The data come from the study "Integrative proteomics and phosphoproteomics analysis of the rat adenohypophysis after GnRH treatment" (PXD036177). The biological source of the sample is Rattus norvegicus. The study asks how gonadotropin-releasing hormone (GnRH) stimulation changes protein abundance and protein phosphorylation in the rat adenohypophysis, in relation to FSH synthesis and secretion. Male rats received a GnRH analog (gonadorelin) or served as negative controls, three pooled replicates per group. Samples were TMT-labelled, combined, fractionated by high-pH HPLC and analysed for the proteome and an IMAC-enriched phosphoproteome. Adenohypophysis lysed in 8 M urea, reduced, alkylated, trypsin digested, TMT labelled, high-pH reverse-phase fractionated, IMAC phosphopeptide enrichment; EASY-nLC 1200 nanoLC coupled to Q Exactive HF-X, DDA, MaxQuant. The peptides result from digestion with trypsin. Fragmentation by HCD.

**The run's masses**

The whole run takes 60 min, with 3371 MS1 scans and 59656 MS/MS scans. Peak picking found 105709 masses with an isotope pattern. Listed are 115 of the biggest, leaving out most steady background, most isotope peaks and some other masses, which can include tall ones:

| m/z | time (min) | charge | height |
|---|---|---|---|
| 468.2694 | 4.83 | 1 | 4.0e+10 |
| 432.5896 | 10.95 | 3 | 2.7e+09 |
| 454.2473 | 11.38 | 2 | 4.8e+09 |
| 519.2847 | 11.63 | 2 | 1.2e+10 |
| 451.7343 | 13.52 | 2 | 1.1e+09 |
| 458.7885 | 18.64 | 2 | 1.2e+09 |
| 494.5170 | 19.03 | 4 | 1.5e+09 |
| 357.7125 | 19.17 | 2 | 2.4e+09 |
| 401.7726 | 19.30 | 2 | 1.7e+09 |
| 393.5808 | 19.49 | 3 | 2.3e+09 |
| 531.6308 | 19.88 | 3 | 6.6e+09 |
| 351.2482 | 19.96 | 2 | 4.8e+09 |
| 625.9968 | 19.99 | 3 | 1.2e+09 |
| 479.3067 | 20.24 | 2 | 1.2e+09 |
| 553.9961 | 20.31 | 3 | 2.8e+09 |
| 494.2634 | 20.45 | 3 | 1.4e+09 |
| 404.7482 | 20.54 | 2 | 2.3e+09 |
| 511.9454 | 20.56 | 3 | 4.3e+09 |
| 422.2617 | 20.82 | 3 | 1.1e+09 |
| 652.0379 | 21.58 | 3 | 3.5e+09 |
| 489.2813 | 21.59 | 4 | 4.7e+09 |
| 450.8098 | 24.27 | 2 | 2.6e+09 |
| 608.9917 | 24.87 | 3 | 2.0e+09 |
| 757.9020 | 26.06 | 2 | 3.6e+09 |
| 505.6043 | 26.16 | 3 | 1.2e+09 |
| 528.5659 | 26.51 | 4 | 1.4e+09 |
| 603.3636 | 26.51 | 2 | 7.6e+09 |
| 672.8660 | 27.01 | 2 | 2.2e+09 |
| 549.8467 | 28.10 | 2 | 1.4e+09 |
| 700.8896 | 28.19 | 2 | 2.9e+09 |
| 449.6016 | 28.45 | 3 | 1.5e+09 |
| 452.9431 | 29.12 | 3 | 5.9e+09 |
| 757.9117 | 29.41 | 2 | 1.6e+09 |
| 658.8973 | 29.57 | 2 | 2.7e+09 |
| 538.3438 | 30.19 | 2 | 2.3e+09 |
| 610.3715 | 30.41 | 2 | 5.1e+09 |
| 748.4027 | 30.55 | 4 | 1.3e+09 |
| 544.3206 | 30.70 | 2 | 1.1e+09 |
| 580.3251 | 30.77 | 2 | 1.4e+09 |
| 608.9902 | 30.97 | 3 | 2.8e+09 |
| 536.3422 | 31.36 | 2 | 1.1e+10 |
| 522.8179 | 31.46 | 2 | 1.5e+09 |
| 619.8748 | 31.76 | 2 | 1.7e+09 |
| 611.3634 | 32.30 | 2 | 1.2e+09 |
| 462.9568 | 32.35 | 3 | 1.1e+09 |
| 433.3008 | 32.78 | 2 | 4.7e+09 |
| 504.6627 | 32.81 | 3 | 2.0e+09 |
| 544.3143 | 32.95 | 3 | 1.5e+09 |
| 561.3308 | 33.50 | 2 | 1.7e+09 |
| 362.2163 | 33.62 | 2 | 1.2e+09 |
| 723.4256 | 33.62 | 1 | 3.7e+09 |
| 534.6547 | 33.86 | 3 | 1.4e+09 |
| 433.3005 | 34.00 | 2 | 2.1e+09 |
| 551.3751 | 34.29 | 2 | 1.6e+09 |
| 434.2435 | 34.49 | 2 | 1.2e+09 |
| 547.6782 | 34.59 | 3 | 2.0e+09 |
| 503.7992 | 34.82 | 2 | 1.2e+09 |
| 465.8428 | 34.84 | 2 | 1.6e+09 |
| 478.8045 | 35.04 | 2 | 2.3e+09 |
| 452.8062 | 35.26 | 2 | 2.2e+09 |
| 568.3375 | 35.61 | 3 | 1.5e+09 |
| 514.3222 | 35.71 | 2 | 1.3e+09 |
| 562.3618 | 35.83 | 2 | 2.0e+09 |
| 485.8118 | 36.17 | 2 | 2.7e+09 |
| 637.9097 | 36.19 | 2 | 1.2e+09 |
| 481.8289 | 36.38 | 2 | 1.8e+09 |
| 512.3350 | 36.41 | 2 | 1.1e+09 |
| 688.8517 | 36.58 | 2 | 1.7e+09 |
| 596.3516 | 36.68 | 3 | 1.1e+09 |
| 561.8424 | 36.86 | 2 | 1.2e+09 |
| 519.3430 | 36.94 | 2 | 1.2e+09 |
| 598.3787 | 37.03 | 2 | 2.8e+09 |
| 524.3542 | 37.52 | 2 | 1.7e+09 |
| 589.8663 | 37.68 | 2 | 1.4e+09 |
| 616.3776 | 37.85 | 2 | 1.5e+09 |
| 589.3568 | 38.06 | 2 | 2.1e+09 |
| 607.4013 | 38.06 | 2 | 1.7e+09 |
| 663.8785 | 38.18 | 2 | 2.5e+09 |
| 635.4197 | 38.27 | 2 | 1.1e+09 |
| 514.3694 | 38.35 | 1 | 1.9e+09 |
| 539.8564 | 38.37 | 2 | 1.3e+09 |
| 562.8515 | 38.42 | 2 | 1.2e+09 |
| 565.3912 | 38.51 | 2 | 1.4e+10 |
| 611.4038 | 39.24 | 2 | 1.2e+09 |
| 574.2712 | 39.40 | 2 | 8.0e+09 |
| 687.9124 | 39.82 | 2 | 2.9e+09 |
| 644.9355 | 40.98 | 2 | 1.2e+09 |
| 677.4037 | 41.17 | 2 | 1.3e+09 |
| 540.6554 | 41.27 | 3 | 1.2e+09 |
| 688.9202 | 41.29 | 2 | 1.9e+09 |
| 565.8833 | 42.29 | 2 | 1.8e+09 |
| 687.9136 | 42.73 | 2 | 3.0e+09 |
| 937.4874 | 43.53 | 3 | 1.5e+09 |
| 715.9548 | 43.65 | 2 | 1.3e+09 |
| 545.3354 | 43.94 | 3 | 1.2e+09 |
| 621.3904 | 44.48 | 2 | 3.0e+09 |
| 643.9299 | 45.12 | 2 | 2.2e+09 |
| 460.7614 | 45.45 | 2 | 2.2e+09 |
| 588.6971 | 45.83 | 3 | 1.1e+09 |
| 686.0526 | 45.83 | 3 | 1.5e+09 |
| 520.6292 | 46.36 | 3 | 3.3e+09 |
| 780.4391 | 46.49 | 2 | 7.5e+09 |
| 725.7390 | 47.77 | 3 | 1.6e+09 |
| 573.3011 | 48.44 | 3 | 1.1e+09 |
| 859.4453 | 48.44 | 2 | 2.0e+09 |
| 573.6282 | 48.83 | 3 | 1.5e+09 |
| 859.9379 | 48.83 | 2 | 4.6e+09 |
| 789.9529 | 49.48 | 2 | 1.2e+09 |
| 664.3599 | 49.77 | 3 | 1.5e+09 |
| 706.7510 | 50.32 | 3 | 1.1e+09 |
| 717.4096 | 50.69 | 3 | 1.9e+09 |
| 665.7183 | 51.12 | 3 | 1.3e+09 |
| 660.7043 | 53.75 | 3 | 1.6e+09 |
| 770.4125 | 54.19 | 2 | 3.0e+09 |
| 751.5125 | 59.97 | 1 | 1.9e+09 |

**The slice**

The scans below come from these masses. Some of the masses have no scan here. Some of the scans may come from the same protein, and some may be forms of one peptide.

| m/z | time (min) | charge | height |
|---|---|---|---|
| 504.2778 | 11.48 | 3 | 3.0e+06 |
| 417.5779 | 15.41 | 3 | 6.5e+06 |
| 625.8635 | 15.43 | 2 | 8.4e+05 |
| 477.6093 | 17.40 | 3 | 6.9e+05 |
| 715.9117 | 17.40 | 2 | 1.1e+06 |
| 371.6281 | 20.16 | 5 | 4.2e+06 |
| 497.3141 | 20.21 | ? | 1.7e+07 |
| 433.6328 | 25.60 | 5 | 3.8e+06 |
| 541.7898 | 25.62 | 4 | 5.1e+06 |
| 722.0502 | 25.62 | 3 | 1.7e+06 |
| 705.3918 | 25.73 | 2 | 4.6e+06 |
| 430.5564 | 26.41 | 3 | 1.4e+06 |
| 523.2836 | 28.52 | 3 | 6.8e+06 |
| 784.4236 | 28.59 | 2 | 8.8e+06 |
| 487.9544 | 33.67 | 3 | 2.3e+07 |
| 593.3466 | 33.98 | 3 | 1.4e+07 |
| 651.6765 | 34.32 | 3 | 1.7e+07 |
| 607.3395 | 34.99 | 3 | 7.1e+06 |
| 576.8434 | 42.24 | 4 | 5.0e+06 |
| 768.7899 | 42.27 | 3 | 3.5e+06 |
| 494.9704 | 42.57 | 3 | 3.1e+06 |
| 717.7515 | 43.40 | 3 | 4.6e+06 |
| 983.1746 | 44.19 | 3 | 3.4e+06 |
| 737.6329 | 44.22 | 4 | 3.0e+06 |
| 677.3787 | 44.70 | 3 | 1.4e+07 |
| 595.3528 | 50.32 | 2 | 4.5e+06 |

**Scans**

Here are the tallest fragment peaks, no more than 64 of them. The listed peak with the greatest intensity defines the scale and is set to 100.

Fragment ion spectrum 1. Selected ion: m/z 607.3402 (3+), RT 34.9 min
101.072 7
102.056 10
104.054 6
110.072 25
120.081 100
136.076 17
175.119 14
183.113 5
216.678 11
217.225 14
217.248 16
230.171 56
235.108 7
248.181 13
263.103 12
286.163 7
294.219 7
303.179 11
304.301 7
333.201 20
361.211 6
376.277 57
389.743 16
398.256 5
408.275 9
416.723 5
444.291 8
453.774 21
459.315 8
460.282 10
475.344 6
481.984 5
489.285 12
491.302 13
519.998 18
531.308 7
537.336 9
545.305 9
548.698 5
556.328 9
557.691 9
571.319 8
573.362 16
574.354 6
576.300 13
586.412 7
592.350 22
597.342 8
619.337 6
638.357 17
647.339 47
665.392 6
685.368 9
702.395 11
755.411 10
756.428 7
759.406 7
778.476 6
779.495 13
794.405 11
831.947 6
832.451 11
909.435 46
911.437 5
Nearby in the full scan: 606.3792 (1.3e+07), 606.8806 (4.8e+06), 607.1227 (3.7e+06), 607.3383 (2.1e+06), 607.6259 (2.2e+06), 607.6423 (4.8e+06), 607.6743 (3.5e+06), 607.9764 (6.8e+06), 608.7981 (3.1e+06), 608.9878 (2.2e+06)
Fragment assignments: y1 = 175.119, y2 = 303.179, y4 = 545.305, y6 = 759.406, b1^2+ = 294.219, b3^2+ = 408.275, b5^2+ = 531.308, b7^2+ = 638.357, imm Q = 101.072, imm E = 102.056, imm M = 104.054, intact tag = 230.171
Possible identities:
1. [+229.1629]-K[+229.1629]IDMDVDIEQR (90%)
Source protein: Desmoglein 2 (Dsg2, A0A8I6AG90)

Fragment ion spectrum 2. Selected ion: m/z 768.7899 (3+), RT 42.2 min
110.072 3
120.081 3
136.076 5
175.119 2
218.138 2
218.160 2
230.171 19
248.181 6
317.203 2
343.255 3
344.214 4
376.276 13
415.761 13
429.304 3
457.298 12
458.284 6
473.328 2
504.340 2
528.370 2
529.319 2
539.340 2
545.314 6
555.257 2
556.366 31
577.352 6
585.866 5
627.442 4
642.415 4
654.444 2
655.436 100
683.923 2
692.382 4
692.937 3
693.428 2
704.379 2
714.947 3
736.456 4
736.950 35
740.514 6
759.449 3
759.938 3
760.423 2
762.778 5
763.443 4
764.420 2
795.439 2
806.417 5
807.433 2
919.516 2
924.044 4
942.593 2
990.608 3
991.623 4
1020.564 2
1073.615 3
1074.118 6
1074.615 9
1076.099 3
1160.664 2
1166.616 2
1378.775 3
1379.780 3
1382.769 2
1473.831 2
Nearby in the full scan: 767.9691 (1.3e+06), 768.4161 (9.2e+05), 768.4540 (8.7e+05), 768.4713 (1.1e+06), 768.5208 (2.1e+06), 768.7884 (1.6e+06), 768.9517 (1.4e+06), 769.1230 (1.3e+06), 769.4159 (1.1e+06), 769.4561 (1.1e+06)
Fragment assignments: y1 = 376.276, y6 = 942.593, y13^2+ = 924.044, b1 = 343.255, b2 = 458.284, prec-H2O^3+ = 762.778, imm H = 110.072, intact tag = 230.171
Possible identities:
1. [+229.1629]-IDHLQEQLRPLEQVK[+229.1629] (90%)
Source protein: Calcium uniporter protein (Mcub, A6HVQ8)

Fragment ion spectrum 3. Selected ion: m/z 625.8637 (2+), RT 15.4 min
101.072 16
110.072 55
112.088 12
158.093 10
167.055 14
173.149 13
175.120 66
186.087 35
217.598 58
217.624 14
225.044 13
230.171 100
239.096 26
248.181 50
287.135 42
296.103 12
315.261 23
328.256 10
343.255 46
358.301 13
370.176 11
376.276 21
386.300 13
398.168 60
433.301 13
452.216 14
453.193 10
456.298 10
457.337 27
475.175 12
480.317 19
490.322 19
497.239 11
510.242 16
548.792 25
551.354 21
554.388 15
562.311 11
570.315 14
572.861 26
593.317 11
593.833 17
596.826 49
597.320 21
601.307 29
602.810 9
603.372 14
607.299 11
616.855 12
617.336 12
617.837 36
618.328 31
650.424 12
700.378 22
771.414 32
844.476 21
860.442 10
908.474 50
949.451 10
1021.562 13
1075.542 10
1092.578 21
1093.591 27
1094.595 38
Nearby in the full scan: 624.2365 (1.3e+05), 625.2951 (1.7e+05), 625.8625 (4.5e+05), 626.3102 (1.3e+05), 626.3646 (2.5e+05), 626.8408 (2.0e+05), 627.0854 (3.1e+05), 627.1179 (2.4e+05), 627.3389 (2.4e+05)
Fragment assignments: y1 = 175.120, y7 = 601.307, y8 = 700.378, y9 = 771.414, y10 = 908.474, b1 = 343.255, b2 = 480.317, b3 = 551.354, b4 = 650.424, y1-NH3 = 158.093, a1 = 315.261, prec-H2O^2+ = 616.855, imm H = 110.072, imm R-NH3 = 112.088, intact tag = 230.171
Possible identities:
1. [+229.1629]-LHAVGGPGSAR (75%)
2. [+229.1629]-LHASNQVPR (20%)
The fragments do not clearly separate these candidates.

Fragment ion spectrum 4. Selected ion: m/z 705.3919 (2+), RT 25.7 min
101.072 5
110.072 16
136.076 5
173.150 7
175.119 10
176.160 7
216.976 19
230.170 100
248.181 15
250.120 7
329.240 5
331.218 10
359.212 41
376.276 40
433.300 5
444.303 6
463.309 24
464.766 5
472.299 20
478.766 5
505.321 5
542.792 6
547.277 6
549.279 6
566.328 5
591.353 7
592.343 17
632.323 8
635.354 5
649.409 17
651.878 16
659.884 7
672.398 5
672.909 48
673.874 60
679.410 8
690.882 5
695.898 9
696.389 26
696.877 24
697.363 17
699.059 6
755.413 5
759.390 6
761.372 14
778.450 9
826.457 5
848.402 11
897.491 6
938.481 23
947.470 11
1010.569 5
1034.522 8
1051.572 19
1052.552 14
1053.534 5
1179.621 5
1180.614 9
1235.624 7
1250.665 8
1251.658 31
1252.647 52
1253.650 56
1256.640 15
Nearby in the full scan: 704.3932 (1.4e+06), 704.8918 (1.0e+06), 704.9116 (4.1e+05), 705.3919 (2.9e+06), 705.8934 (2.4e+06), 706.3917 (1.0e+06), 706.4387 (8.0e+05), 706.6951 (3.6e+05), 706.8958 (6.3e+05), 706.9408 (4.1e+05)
Fragment assignments: y1 = 376.276, y2 = 463.309, y4 = 649.409, y5 = 778.450, y6 = 938.481, y7 = 1051.572, b1 = 359.212, b2 = 472.299, b3 = 632.323, b4 = 761.372, b5 = 848.402, b6 = 947.470, a1 = 331.218, a2 = 444.303, prec-H2O^2+ = 696.389, prec-NH3^2+ = 696.877, intact tag = 230.170
Possible identities:
1. [+229.1629]-EIC[+57.0215]ESVSK[+229.1629] (99%)
Source protein: Bq135360 (Saal1, Q7TP01)

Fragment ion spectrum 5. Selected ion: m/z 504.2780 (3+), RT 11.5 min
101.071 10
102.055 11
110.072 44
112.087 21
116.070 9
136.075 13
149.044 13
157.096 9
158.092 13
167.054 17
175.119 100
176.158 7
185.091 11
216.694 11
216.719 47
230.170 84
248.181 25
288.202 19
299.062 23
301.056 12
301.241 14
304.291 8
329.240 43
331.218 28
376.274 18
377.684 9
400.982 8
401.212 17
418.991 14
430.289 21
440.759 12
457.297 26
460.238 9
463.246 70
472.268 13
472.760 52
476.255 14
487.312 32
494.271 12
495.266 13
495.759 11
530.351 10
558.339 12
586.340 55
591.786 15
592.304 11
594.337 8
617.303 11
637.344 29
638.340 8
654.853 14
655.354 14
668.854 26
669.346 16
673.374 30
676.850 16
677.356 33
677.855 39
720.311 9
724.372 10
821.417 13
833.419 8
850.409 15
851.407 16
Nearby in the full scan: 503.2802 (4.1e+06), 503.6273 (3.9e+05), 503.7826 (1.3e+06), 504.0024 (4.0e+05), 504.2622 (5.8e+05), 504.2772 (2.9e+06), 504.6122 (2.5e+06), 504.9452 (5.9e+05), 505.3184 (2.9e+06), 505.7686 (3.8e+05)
Fragment assignments: y1 = 175.119, y3 = 401.212, y8^2+ = 463.246, b1 = 329.240, b2 = 457.297, b3 = 586.340, b4 = 673.374, b10^2+ = 668.854, y1-NH3 = 158.092, y5-NH3 = 637.344, y6-NH3 = 724.372, y7-NH3 = 821.417, b4-H2O = 655.354, a1 = 301.241, a3 = 558.339, imm Q = 101.071, imm E = 102.055, imm R-NH3 = 112.087, intact tag = 230.170
Possible identities:
1. [+229.1629]-VQESPSPRPER (99%)
Source protein: KIAA1671 homolog (Kiaa1671, A0A0G2JZ88)

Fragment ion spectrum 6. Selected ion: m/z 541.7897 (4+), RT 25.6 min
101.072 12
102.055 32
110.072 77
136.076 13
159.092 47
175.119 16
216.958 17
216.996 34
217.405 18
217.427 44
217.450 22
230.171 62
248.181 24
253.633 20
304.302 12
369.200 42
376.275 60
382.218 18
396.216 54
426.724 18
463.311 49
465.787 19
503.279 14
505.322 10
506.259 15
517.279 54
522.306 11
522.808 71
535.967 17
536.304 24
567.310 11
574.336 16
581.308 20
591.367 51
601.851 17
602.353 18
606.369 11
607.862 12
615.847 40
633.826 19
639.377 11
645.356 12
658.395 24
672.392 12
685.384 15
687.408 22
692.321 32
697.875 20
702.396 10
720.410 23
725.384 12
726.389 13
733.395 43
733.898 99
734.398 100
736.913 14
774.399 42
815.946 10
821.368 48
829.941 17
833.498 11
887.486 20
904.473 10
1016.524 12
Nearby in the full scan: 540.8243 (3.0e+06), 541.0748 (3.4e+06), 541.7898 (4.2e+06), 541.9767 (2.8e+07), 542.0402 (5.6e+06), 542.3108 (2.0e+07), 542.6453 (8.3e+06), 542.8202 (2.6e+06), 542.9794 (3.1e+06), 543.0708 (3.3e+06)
Fragment assignments: y1 = 175.119, y3 = 369.200, y4 = 506.259, y4^2+ = 253.633, y6 = 692.321, y7 = 821.368, b4^2+ = 465.787, b5^2+ = 522.808, b6^2+ = 615.847, b7^2+ = 672.392, b8^2+ = 736.913, b10^2+ = 829.941, imm E = 102.055, imm H = 110.072, imm W = 159.092, intact tag = 230.171
Possible identities:
1. [+229.1629]-EVDK[+229.1629]NWLEGEHHGR (99%)
Source protein: Vinexin (Sorbs3, A6HTJ5)

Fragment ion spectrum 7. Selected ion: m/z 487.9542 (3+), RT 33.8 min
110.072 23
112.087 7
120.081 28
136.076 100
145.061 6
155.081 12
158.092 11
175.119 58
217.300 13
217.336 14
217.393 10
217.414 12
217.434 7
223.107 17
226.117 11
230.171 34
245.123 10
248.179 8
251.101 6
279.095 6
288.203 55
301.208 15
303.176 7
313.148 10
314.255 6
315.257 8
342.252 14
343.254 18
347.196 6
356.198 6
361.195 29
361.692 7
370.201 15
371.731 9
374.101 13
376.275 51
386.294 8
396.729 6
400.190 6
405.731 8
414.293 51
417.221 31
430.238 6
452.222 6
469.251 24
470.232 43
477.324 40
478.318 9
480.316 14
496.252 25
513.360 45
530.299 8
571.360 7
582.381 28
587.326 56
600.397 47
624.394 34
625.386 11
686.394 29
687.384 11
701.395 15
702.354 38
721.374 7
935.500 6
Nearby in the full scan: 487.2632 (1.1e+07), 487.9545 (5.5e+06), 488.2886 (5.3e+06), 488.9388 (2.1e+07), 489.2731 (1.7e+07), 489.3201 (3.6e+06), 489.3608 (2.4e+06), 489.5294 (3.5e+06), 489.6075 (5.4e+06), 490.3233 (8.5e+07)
Fragment assignments: y1 = 376.275, y2 = 477.324, y3 = 624.394, b1 = 343.254, b2 = 480.316, b5^2+ = 370.201, b5-H2O = 721.374, b5-H2O^2+ = 361.195, b5-NH3^2+ = 361.692, a1 = 315.257, imm H = 110.072, imm F = 120.081, intact tag = 230.171
Possible identities:
1. [+229.1629]-IHN[+0.9840]GSVFTK[+229.1629] (95%)
Source protein: Lys-63-specific deubiquitinase BRCC36 (Brcc3, B2RYM5)

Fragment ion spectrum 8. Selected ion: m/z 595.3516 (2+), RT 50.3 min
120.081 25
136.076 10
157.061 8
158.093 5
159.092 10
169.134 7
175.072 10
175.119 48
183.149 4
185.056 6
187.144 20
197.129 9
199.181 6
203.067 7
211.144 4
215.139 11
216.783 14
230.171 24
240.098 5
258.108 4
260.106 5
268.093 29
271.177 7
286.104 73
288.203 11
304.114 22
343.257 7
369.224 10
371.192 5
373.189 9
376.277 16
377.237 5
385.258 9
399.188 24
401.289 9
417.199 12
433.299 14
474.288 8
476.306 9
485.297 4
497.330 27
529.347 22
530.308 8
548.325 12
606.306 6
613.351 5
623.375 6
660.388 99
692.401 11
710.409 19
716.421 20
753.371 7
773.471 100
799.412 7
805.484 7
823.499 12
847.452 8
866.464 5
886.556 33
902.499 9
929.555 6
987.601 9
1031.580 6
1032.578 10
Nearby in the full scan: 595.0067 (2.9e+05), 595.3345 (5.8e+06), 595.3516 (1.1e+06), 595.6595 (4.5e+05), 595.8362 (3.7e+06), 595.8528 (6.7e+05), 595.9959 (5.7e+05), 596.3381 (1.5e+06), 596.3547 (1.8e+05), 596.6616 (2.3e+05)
Fragment assignments: y1 = 175.119, y2 = 288.203, y6 = 847.452, b1 = 343.257, b2 = 474.288, b4 = 716.421, b5 = 902.499, y1-NH3 = 158.093, y2-NH3 = 271.177, imm W = 159.092, intact tag = 230.171
Possible identities:
1. [+229.1629]-LMLEWIR (90%)
Source protein: Bq135360 (Saal1, Q7TP01)

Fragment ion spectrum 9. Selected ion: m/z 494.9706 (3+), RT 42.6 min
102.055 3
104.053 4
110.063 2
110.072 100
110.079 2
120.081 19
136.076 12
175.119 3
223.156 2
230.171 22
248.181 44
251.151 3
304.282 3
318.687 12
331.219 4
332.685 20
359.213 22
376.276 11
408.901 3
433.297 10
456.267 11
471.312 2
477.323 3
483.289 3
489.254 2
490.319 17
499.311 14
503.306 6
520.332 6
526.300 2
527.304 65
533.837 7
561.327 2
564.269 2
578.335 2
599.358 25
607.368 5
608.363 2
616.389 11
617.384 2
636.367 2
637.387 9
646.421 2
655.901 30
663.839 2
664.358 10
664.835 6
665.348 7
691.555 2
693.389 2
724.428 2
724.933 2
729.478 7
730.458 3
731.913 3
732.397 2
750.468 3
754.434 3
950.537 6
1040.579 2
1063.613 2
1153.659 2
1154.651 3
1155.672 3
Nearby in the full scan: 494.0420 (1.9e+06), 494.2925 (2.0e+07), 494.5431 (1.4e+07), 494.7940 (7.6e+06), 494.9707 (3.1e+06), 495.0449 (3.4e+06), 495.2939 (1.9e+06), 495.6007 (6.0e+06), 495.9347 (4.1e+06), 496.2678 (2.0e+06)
Fragment assignments: y1 = 376.276, y2 = 433.297, y3 = 520.332, y4 = 607.368, y5 = 754.434, b1 = 331.219, b3 = 503.306, b4 = 616.389, b5 = 729.478, imm F = 120.081, intact tag = 230.171
Possible identities:
1. [+229.1629]-TTALIFSSGK[+229.1629] (90%)
Source protein: TATA box binding protein (Tbp, A0A8I6A9T0)

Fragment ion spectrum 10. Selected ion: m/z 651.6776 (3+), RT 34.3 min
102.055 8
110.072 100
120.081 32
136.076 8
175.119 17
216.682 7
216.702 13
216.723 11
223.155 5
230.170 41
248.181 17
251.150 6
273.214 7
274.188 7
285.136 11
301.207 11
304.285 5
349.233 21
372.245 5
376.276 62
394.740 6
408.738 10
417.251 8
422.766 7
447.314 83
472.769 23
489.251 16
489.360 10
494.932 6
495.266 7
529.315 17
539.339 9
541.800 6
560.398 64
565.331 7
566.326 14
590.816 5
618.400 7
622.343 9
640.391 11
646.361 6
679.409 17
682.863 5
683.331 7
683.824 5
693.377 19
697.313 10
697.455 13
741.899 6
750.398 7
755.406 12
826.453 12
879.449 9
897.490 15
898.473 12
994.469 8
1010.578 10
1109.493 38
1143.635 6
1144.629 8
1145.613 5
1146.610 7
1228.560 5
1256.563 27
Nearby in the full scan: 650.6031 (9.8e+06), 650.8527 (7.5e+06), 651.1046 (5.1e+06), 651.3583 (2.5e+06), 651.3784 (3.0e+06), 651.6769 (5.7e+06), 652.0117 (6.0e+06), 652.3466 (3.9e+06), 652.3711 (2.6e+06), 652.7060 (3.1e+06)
Fragment assignments: y1 = 376.276, y2 = 447.314, y3 = 560.398, y4 = 697.455, y4^2+ = 349.233, y5^2+ = 422.766, b1 = 301.207, b2 = 372.245, b4 = 622.343, b5 = 693.377, b6 = 750.398, b7 = 879.449, b8 = 994.469, b9 = 1109.493, b10 = 1256.563, b11^2+ = 697.313, a1 = 273.214, HL-CO internal = 223.155, HL internal = 251.150, FH internal = 285.136, imm E = 102.055, imm H = 110.072, imm F = 120.081, imm Y = 136.076, intact tag = 230.170
Possible identities:
1. [+229.1629]-AASYAGEDDFHLAK[+229.1629] (99%)
Source protein: Desmoglein 2 (Dsg2, A0A8I6AG90)
Likely interfering peptide: [+229.1629]-AQHLHQLAADTYK[+229.1629]/3 at m/z 652.04, with y2 = 539.339, b3 = 566.326, y3 = 640.391, b4 = 679.409, y5 = 826.453, y6 = 897.490, y7 = 1010.578

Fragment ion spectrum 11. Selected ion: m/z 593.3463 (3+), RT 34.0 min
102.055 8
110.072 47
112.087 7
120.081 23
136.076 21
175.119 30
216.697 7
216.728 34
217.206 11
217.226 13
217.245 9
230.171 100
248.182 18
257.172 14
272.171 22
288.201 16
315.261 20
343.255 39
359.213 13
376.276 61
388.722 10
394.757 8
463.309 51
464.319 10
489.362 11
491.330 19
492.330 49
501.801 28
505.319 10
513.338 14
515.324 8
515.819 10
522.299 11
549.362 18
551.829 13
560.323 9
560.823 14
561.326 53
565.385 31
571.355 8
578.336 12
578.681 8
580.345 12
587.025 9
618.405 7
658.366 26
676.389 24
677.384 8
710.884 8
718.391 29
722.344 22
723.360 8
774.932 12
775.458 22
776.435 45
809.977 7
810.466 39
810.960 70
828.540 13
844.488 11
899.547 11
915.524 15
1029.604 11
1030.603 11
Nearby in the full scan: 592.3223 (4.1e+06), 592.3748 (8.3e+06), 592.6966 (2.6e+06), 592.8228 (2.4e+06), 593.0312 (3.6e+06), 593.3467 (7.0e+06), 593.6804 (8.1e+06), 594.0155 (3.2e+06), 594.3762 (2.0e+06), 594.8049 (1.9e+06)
Fragment assignments: y1 = 376.276, y2 = 463.309, y3 = 578.336, y5 = 776.435, y5^2+ = 388.722, y8^2+ = 551.829, y11^2+ = 718.391, b1 = 343.255, b4 = 676.389, b5 = 775.458, b7^2+ = 501.801, b10^2+ = 658.366, y3-H2O = 560.323, a1 = 315.261, imm E = 102.055, imm R-NH3 = 112.087, imm F = 120.081, intact tag = 230.171
Possible identities:
1. [+229.1629]-IFGEVARPTDSK[+229.1629] (99%)
Source protein: Small ribosomal subunit protein mS33 (Mrps33, Q0ZFS4)

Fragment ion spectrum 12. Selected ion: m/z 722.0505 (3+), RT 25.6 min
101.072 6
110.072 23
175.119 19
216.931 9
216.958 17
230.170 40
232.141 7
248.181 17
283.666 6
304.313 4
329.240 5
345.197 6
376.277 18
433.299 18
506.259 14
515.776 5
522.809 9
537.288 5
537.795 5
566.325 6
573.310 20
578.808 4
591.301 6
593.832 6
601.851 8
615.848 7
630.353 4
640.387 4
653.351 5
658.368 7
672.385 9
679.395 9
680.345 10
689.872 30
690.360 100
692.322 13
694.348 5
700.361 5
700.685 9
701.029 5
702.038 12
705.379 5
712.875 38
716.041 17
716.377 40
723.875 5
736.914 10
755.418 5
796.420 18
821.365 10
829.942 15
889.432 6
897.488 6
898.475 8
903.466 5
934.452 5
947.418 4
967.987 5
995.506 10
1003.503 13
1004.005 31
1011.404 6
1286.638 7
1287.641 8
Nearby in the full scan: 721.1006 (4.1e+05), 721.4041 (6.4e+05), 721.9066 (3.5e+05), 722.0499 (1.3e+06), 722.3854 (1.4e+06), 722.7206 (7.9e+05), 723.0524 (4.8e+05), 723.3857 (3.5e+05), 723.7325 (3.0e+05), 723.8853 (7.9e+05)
Same neutral mass as scan 6, in a different charge state and at about the same time. Shared peaks include that scan's b6^2+, b7^2+, b8^2+, b10^2+, y1, y4, y6 and y7.
Fragment assignments: y1 = 175.119, y2 = 232.141, y4 = 506.259, y6 = 692.322, y7 = 821.365, y8 = 934.452, y11^2+ = 796.420, y13^2+ = 903.466, b3 = 573.310, b5^2+ = 522.809, b6^2+ = 615.848, b7^2+ = 672.385, b8^2+ = 736.914, b10^2+ = 829.942, b11^2+ = 898.475, b13^2+ = 995.506, prec-H2O^3+ = 716.041, prec-NH3^3+ = 716.377, imm H = 110.072, intact tag = 230.170
Possible identities:
1. [+229.1629]-EVDK[+229.1629]NWLEGEHHGR (99%)
Source protein: Vinexin (Sorbs3, A6HTJ5)

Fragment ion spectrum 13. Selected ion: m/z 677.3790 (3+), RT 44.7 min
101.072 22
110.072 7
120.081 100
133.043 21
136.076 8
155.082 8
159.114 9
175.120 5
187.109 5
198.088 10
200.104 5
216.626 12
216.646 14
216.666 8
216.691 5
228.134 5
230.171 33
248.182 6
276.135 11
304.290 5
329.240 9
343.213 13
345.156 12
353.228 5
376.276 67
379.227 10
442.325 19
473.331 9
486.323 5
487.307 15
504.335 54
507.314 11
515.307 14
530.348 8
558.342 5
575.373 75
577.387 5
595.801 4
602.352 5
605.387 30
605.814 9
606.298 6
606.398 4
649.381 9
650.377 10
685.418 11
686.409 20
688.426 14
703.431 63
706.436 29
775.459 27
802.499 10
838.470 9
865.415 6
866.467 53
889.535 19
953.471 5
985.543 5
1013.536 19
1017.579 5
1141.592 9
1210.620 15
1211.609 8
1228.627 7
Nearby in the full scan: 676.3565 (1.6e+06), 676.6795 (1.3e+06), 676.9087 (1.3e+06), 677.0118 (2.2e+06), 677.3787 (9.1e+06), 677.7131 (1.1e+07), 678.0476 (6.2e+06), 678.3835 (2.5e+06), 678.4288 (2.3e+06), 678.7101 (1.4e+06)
Fragment assignments: y1 = 376.276, y2 = 504.335, y3 = 575.373, y4 = 703.431, y5 = 802.499, y6 = 889.535, b1 = 329.240, b2 = 442.325, b3 = 605.387, b4 = 706.436, b5 = 866.467, b6 = 1013.536, b7 = 1141.592, b8 = 1228.627, y2-H2O = 486.323, y2-NH3 = 487.307, y3-NH3 = 558.342, y4-H2O = 685.418, y4-NH3 = 686.409, b4-H2O = 688.426, b8-H2O = 1210.620, b8-NH3 = 1211.609, a3 = 577.387, a5 = 838.470, a6 = 985.543, SV-CO internal = 159.114, SV internal = 187.109, QA internal = 200.104, VQ internal = 228.134, FQ internal = 276.135, imm Q = 101.072, imm F = 120.081, imm C(cam) = 133.043, imm Y = 136.076, intact tag = 230.171
Possible identities:
1. [+229.1629]-VLYTC[+57.0215]FQSVQAQK[+229.1629] (99%)
Source protein: Lys-63-specific deubiquitinase BRCC36 (Brcc3, B2RYM5)

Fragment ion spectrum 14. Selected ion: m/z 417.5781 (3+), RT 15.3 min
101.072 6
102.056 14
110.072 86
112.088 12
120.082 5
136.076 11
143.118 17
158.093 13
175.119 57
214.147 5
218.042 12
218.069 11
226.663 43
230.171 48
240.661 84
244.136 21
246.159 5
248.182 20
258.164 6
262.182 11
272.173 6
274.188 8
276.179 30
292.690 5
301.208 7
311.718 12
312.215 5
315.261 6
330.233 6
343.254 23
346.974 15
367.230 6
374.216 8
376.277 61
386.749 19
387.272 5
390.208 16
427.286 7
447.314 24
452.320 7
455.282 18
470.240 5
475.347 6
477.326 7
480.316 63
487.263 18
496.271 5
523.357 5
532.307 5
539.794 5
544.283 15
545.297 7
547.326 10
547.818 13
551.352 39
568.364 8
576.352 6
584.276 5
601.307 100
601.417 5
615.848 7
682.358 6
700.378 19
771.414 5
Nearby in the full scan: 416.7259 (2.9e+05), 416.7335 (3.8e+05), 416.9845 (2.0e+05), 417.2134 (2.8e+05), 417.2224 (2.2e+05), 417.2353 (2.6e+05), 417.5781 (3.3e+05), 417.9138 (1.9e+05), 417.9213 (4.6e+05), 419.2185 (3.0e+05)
Fragment assignments: y1 = 175.119, y2 = 246.159, y4 = 390.208, y5 = 487.263, y5^2+ = 244.136, y6 = 544.283, y7 = 601.307, y8 = 700.378, y9 = 771.414, b1 = 343.254, b2 = 480.316, b2^2+ = 240.661, b3 = 551.352, b3^2+ = 276.179, y1-NH3 = 158.093, y5-NH3 = 470.240, y7-NH3 = 584.276, y8-H2O = 682.358, a1 = 315.261, a2 = 452.320, a3 = 523.357, imm H = 110.072, imm R-NH3 = 112.088, intact tag = 230.171
Possible identities:
1. [+229.1629]-LHAVGGPGSAR (90%)
2. [+229.1629]-LHASNQVPR (5%)
The fragments do not clearly separate these candidates.

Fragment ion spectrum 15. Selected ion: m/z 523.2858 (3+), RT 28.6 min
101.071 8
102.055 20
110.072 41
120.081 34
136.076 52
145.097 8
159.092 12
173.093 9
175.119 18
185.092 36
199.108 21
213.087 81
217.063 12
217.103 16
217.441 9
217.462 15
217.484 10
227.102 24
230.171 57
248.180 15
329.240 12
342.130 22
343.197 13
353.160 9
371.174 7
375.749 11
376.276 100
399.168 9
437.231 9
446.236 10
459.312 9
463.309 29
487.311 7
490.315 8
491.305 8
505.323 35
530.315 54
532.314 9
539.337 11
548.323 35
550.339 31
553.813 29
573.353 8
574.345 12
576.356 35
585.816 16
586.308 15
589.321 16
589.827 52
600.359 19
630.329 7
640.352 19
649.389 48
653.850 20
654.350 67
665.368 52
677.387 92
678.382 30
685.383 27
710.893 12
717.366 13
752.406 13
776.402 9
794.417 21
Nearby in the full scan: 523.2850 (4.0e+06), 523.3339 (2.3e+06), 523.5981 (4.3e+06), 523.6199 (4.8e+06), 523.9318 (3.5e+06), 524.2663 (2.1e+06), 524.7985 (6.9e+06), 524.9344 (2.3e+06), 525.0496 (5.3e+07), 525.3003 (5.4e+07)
Fragment assignments: y1 = 376.276, y2 = 463.309, y3 = 550.339, y4 = 665.368, y5 = 794.417, y6^2+ = 446.236, b1 = 329.240, b4 = 530.315, b5 = 677.387, y5-H2O = 776.402, y6-H2O^2+ = 437.231, a5 = 649.389, PED internal = 342.130, imm E = 102.055, imm F = 120.081, intact tag = 230.171
Possible identities:
1. [+229.1629]-VSGGFPEDSSK[+229.1629] (99%)
Source protein: Syntaxin-7 (Stx7, O70257)

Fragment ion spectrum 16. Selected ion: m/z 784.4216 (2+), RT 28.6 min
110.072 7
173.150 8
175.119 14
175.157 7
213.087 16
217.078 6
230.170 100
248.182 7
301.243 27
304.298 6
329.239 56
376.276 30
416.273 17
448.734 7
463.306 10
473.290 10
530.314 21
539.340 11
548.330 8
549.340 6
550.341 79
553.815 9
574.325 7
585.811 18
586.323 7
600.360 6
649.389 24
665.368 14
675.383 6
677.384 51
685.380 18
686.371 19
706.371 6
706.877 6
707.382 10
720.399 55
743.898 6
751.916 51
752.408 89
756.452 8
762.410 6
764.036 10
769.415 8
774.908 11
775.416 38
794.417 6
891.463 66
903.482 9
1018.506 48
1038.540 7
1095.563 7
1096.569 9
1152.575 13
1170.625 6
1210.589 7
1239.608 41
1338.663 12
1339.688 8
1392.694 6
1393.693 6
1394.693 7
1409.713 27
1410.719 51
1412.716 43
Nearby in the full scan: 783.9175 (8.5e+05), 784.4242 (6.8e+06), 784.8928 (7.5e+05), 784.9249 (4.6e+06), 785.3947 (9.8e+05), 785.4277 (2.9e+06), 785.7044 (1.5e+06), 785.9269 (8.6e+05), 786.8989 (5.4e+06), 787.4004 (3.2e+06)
Same neutral mass as scan 15, at another charge and at about the same time. Shared peaks include scan 15's b1, b4, b5, y1, y2, y3, y4 and y5.
Fragment assignments: y1 = 376.276, y2 = 463.306, y3 = 550.341, y4 = 665.368, y5 = 794.417, y6 = 891.463, y7 = 1038.540, y8 = 1095.563, y9 = 1152.575, y10 = 1239.608, b1 = 329.239, b2 = 416.273, b3 = 473.290, b4 = 530.314, b5 = 677.384, b7 = 903.482, b8 = 1018.506, a1 = 301.243, a5 = 649.389, prec-H2O^2+ = 775.416, intact tag = 230.170, y8 iso1 = 1096.569
Possible identities:
1. [+229.1629]-VSGGFPEDSSK[+229.1629] (99%)
Source protein: Syntaxin-7 (Stx7, O70257)

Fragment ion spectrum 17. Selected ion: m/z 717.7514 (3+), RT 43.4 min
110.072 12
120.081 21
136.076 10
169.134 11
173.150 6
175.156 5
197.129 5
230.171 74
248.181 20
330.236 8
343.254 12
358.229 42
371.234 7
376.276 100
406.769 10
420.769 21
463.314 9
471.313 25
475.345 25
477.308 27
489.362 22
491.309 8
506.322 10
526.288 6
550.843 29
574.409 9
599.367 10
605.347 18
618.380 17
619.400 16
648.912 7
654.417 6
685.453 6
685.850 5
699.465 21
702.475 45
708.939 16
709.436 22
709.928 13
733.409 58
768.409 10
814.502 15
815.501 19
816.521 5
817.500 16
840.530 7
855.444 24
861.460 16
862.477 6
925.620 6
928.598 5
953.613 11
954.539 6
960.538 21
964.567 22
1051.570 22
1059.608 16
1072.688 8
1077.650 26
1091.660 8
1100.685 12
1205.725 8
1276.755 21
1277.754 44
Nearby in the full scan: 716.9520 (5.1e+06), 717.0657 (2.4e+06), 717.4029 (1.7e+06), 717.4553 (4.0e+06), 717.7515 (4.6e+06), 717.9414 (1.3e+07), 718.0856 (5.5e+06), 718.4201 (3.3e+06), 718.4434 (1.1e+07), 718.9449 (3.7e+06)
Fragment assignments: y1 = 376.276, y2 = 491.309, y3 = 605.347, y4 = 768.409, y5 = 855.444, y7 = 1051.570, y7^2+ = 526.288, b4^2+ = 371.234, b5 = 840.530, b5^2+ = 420.769, b6 = 953.613, b6^2+ = 477.308, b7 = 1100.685, b7^2+ = 550.843, b8^2+ = 599.367, b9^2+ = 648.912, a6 = 925.620, a7 = 1072.688, imm F = 120.081, imm Y = 136.076, intact tag = 230.171
Possible identities:
1. [+229.1629]-RLNQVIFPVSYNDK[+229.1629] (99%)
Source protein: N-alpha-acetyltransferase 50 (Naa50, A0A8I5ZQ10)

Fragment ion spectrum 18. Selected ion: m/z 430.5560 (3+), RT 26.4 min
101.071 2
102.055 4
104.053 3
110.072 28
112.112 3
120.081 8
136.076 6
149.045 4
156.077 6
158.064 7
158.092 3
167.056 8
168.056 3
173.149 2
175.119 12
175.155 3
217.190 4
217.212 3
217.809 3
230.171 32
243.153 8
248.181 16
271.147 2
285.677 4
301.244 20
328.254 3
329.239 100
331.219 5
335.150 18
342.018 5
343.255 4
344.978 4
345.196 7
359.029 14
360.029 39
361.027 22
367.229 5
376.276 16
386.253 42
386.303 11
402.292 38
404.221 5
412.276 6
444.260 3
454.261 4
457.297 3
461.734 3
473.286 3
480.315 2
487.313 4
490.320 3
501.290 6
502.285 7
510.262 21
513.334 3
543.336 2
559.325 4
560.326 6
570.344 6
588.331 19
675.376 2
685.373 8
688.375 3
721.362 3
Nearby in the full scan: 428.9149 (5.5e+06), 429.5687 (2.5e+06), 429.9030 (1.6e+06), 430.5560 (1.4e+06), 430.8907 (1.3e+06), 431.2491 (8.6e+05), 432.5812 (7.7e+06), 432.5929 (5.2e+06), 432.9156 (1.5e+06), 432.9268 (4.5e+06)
Fragment assignments: none made
Possible identities: no peptide assigned

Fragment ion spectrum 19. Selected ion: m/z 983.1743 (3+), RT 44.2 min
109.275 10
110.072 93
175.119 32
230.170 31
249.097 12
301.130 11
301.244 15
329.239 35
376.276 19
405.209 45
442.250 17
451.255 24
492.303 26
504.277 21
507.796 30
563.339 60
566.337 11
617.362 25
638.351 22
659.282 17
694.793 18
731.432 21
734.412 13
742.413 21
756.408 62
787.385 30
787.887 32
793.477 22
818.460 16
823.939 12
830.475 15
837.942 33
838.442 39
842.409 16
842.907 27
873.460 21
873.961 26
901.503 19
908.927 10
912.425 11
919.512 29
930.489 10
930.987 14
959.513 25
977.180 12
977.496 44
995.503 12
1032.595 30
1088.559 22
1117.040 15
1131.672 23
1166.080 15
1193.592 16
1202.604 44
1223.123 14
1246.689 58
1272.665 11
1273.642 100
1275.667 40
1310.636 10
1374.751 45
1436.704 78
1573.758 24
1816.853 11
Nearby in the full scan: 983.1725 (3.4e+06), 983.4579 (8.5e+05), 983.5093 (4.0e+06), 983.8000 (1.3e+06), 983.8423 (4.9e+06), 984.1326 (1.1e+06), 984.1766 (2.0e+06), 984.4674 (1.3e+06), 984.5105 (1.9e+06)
Fragment assignments: y1 = 175.119, y3 = 405.209, y4 = 504.277, y5 = 617.362, y7 = 830.475, y8 = 959.513, y9 = 1088.559, y10 = 1202.604, y11 = 1273.642, y12 = 1436.704, y13 = 1573.758, y13^2+ = 787.385, y15 = 1816.853, y15^2+ = 908.927, b1 = 329.239, b2 = 492.303, b3 = 563.339, b5 = 731.432, b6 = 818.460, b7 = 919.512, b8 = 1032.595, b9 = 1131.672, b10 = 1246.689, b11 = 1374.751, b12^2+ = 756.408, b13^2+ = 837.942, b14^2+ = 873.460, b15^2+ = 930.489, b19^2+ = 1166.080, y14-H2O^2+ = 842.409, y14-NH3^2+ = 842.907, b7-H2O = 901.503, a1 = 301.244, prec-NH3^3+ = 977.496, HY internal = 301.130, imm H = 110.072, intact tag = 230.170, y13^2+ iso1 = 787.887, b13^2+ iso1 = 838.442, b14^2+ iso1 = 873.961, b15^2+ iso1 = 930.987
Possible identities:
1. [+229.1629]-VYAPASTLVDQHYANEENVLVTER (99%)
Source protein: Desmoglein 2 (Dsg2, A0A8I6AG90)

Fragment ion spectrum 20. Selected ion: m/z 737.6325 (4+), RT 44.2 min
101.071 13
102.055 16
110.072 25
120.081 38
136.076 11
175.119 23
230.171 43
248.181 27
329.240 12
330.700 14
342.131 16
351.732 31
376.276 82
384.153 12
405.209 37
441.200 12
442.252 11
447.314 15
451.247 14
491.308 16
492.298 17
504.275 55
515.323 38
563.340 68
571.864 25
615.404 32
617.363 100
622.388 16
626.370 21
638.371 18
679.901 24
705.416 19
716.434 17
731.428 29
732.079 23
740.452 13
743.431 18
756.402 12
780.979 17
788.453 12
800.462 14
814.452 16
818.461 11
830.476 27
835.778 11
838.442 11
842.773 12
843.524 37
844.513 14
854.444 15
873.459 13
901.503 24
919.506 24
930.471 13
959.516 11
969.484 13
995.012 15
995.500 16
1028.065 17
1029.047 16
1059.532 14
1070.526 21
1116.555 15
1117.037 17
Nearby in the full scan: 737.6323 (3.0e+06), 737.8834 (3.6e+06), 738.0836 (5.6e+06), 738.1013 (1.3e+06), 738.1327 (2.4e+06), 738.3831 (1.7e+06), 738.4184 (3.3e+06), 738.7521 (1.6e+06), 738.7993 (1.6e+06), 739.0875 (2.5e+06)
Same neutral mass as scan 19, in a different charge state and at about the same time. Shared peaks include scan 19's b14^2+, b15^2+, y1, y3, y4, y5, y7 and y8.
Fragment assignments: y1 = 175.119, y3 = 405.209, y4 = 504.275, y5 = 617.363, y6 = 716.434, y7 = 830.476, y8 = 959.516, b1 = 329.240, b2 = 492.298, b3 = 563.340, b5 = 731.428, b6 = 818.461, b7 = 919.506, b12^2+ = 756.402, b14^2+ = 873.459, b15^2+ = 930.471, b16^2+ = 995.012, b17^2+ = 1059.532, b18^2+ = 1116.555, b6-H2O = 800.462, b7-H2O = 901.503, imm Q = 101.071, imm E = 102.055, imm H = 110.072, imm Y = 136.076, intact tag = 230.171
Possible identities:
1. [+229.1629]-VYAPASTLVDQHYANEENVLVTER (99%)
Source protein: Desmoglein 2 (Dsg2, A0A8I6AG90)

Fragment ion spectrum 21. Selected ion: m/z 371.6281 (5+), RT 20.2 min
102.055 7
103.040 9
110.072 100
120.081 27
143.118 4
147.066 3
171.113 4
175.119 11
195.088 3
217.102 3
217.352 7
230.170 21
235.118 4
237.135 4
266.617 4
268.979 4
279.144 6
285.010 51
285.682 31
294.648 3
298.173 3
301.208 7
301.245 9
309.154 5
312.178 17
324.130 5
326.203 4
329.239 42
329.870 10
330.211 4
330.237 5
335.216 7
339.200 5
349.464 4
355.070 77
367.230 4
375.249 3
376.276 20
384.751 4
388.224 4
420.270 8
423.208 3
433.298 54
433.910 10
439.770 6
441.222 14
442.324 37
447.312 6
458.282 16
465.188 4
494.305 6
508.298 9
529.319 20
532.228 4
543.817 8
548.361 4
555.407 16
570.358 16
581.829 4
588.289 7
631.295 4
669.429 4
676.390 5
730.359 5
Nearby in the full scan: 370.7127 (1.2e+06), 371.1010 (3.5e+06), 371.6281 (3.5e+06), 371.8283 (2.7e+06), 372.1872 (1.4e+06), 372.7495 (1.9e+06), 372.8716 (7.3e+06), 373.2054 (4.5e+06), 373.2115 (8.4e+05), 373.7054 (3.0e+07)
Fragment assignments: y1 = 376.276, y2 = 433.298, y3 = 570.358, y3^2+ = 285.682, y4 = 669.429, y4^2+ = 335.216, y5^2+ = 384.751, y6^2+ = 420.270, y7^3+ = 326.203, y9^2+ = 581.829, y9^3+ = 388.224, y10^3+ = 433.910, b1 = 329.239, b2 = 442.324, b3 = 555.407, b5^2+ = 375.249, b6^2+ = 439.770, b7^2+ = 508.298, b7^3+ = 339.200, b8^2+ = 543.817, a1 = 301.245, AV-CO internal = 143.118, AV internal = 171.113, HG internal = 195.088, VH internal = 237.135, HGE internal = 324.130, imm E = 102.055, imm H = 110.072, intact tag = 230.170
Possible identities:
1. [+229.1629]-VILHGEHAVVHGK[+229.1629] (99%)
Source protein: Mevalonate kinase (Mvk, P17256)

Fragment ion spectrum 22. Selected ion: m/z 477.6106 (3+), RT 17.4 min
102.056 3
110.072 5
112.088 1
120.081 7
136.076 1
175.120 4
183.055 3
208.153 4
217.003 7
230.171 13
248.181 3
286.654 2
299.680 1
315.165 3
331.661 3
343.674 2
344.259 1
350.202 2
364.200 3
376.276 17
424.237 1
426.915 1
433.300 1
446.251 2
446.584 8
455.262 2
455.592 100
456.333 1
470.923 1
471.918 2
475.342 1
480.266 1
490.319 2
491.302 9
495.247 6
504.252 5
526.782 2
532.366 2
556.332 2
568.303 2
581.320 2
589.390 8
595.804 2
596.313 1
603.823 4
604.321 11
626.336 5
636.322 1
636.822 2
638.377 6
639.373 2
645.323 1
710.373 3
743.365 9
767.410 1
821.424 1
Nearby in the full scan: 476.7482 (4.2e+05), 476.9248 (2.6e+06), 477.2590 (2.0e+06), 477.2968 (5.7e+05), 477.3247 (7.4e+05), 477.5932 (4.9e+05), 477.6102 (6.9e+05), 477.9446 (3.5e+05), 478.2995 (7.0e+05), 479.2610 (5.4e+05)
Fragment assignments: y1 = 376.276, y2 = 475.342, y3 = 532.366, y4 = 589.390, b9 = 743.365, intact tag = 230.171
Possible identities:
1. [+229.1629]-GGGGGGGGGVGGVK[+229.1629] (90%)
Source protein: Desmoglein 2 (Dsg2, A0A8I6AG90)

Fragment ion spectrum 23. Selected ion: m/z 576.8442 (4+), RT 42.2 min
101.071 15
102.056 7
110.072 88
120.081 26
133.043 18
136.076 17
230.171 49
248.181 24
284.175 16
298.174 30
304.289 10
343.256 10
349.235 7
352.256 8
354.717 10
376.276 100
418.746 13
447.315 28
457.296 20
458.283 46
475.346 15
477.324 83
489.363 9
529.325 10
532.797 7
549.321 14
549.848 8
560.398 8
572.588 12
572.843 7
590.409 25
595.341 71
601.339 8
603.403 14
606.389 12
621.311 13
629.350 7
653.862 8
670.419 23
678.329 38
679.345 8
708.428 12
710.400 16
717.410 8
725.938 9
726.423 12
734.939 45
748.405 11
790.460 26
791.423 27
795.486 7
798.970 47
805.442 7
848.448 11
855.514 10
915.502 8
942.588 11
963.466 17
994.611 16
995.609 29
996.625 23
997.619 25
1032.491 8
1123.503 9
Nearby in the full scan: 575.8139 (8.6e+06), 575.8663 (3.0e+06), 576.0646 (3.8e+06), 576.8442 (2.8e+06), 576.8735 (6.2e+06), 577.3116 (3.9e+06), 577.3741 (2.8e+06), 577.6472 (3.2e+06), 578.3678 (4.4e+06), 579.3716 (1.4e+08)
The same neutral mass as scan 2, in a different charge state and at about the same time. The peaks in common include scan 2's b1, b2, y1 and y6.
Fragment assignments: y1 = 376.276, y2 = 475.346, y3 = 603.403, y6 = 942.588, y7^2+ = 549.848, y8^2+ = 606.389, y9^2+ = 670.419, y10^2+ = 734.939, y11^2+ = 798.970, y12^2+ = 855.514, b1 = 343.256, b2 = 458.283, b3 = 595.341, b3^2+ = 298.174, b4 = 708.428, b4^2+ = 354.717, b5^2+ = 418.746, b13^2+ = 915.502, y10-H2O^2+ = 725.938, y10-NH3^2+ = 726.423, y11-NH3^2+ = 790.460, prec-NH3^4+ = 572.588, imm Q = 101.071, imm E = 102.056, imm H = 110.072, intact tag = 230.171, prec-NH3^4+ iso1 = 572.843
Possible identities:
1. [+229.1629]-IDHLQEQLRPLEQVK[+229.1629] (99%)
Source protein: Calcium uniporter protein (Mcub, A6HVQ8)

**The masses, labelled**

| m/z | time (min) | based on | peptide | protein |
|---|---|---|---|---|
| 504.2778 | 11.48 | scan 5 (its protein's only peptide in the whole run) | [+229.1629]-VQESPSPRPER | KIAA1671 homolog (A0A0G2JZ88) (rests on one peptide) |
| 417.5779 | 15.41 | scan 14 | [+229.1629]-LHAVGGPGSAR | - |
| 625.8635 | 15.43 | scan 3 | [+229.1629]-LHAVGGPGSAR (uncertain) | - |
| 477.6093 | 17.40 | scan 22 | [+229.1629]-GGGGGGGGGVGGVK[+229.1629] | Dsg2 |
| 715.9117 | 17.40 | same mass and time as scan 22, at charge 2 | [+229.1629]-GGGGGGGGGVGGVK[+229.1629] | Dsg2 |
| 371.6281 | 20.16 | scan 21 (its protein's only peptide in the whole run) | [+229.1629]-VILHGEHAVVHGK[+229.1629] | Mvk (rests on one peptide) |
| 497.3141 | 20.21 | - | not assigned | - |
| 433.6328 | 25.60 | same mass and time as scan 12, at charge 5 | [+229.1629]-EVDK[+229.1629]NWLEGEHHGR | Sorbs3 |
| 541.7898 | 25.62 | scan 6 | [+229.1629]-EVDK[+229.1629]NWLEGEHHGR | Sorbs3 |
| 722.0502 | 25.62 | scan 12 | [+229.1629]-EVDK[+229.1629]NWLEGEHHGR | Sorbs3 |
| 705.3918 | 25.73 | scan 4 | [+229.1629]-EIC[+57.0215]ESVSK[+229.1629] | Saal1 |
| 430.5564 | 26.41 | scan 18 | not assigned | - |
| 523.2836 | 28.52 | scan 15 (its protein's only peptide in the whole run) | [+229.1629]-VSGGFPEDSSK[+229.1629] | Stx7 (rests on one peptide) |
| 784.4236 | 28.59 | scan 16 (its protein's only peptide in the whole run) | [+229.1629]-VSGGFPEDSSK[+229.1629] | Stx7 (rests on one peptide) |
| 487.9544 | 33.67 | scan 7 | [+229.1629]-IHN[+0.9840]GSVFTK[+229.1629] | Brcc3 |
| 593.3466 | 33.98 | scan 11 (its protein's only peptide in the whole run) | [+229.1629]-IFGEVARPTDSK[+229.1629] | Mrps33 (rests on one peptide) |
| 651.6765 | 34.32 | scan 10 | [+229.1629]-AASYAGEDDFHLAK[+229.1629] | Dsg2 |
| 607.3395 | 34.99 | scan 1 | [+229.1629]-K[+229.1629]IDMDVDIEQR | Dsg2 |
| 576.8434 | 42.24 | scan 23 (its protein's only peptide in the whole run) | [+229.1629]-IDHLQEQLRPLEQVK[+229.1629] | Mcub (rests on one peptide) |
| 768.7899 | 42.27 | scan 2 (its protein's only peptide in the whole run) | [+229.1629]-IDHLQEQLRPLEQVK[+229.1629] | Mcub (rests on one peptide) |
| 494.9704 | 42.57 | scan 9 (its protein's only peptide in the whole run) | [+229.1629]-TTALIFSSGK[+229.1629] | Tbp (rests on one peptide) |
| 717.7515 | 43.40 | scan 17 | [+229.1629]-RLNQVIFPVSYNDK[+229.1629] | Naa50 |
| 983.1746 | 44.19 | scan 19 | [+229.1629]-VYAPASTLVDQHYANEENVLVTER | Dsg2 |
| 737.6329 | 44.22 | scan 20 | [+229.1629]-VYAPASTLVDQHYANEENVLVTER | Dsg2 |
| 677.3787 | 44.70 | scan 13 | [+229.1629]-VLYTC[+57.0215]FQSVQAQK[+229.1629] | Brcc3 |
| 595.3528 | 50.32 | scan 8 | [+229.1629]-LMLEWIR | Saal1 |

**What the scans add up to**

- Scans 1, 10, 19, 20 and 22: 4 peptides of Desmoglein 2 (Dsg2, A0A8I6AG90). These scans cover residues 693-706, 793-806, 857-867 and 979-1002 of its 1131 residues.
- Scans 4 and 8: 2 peptides of Bq135360 (Saal1, Q7TP01). These scans cover residues 231-238 and 355-361 of its 611 residues.
- Scans 7 and 13: 2 peptides of Lys-63-specific deubiquitinase BRCC36 (Brcc3, B2RYM5). These scans cover residues 168-180 and 237-245 of its 291 residues.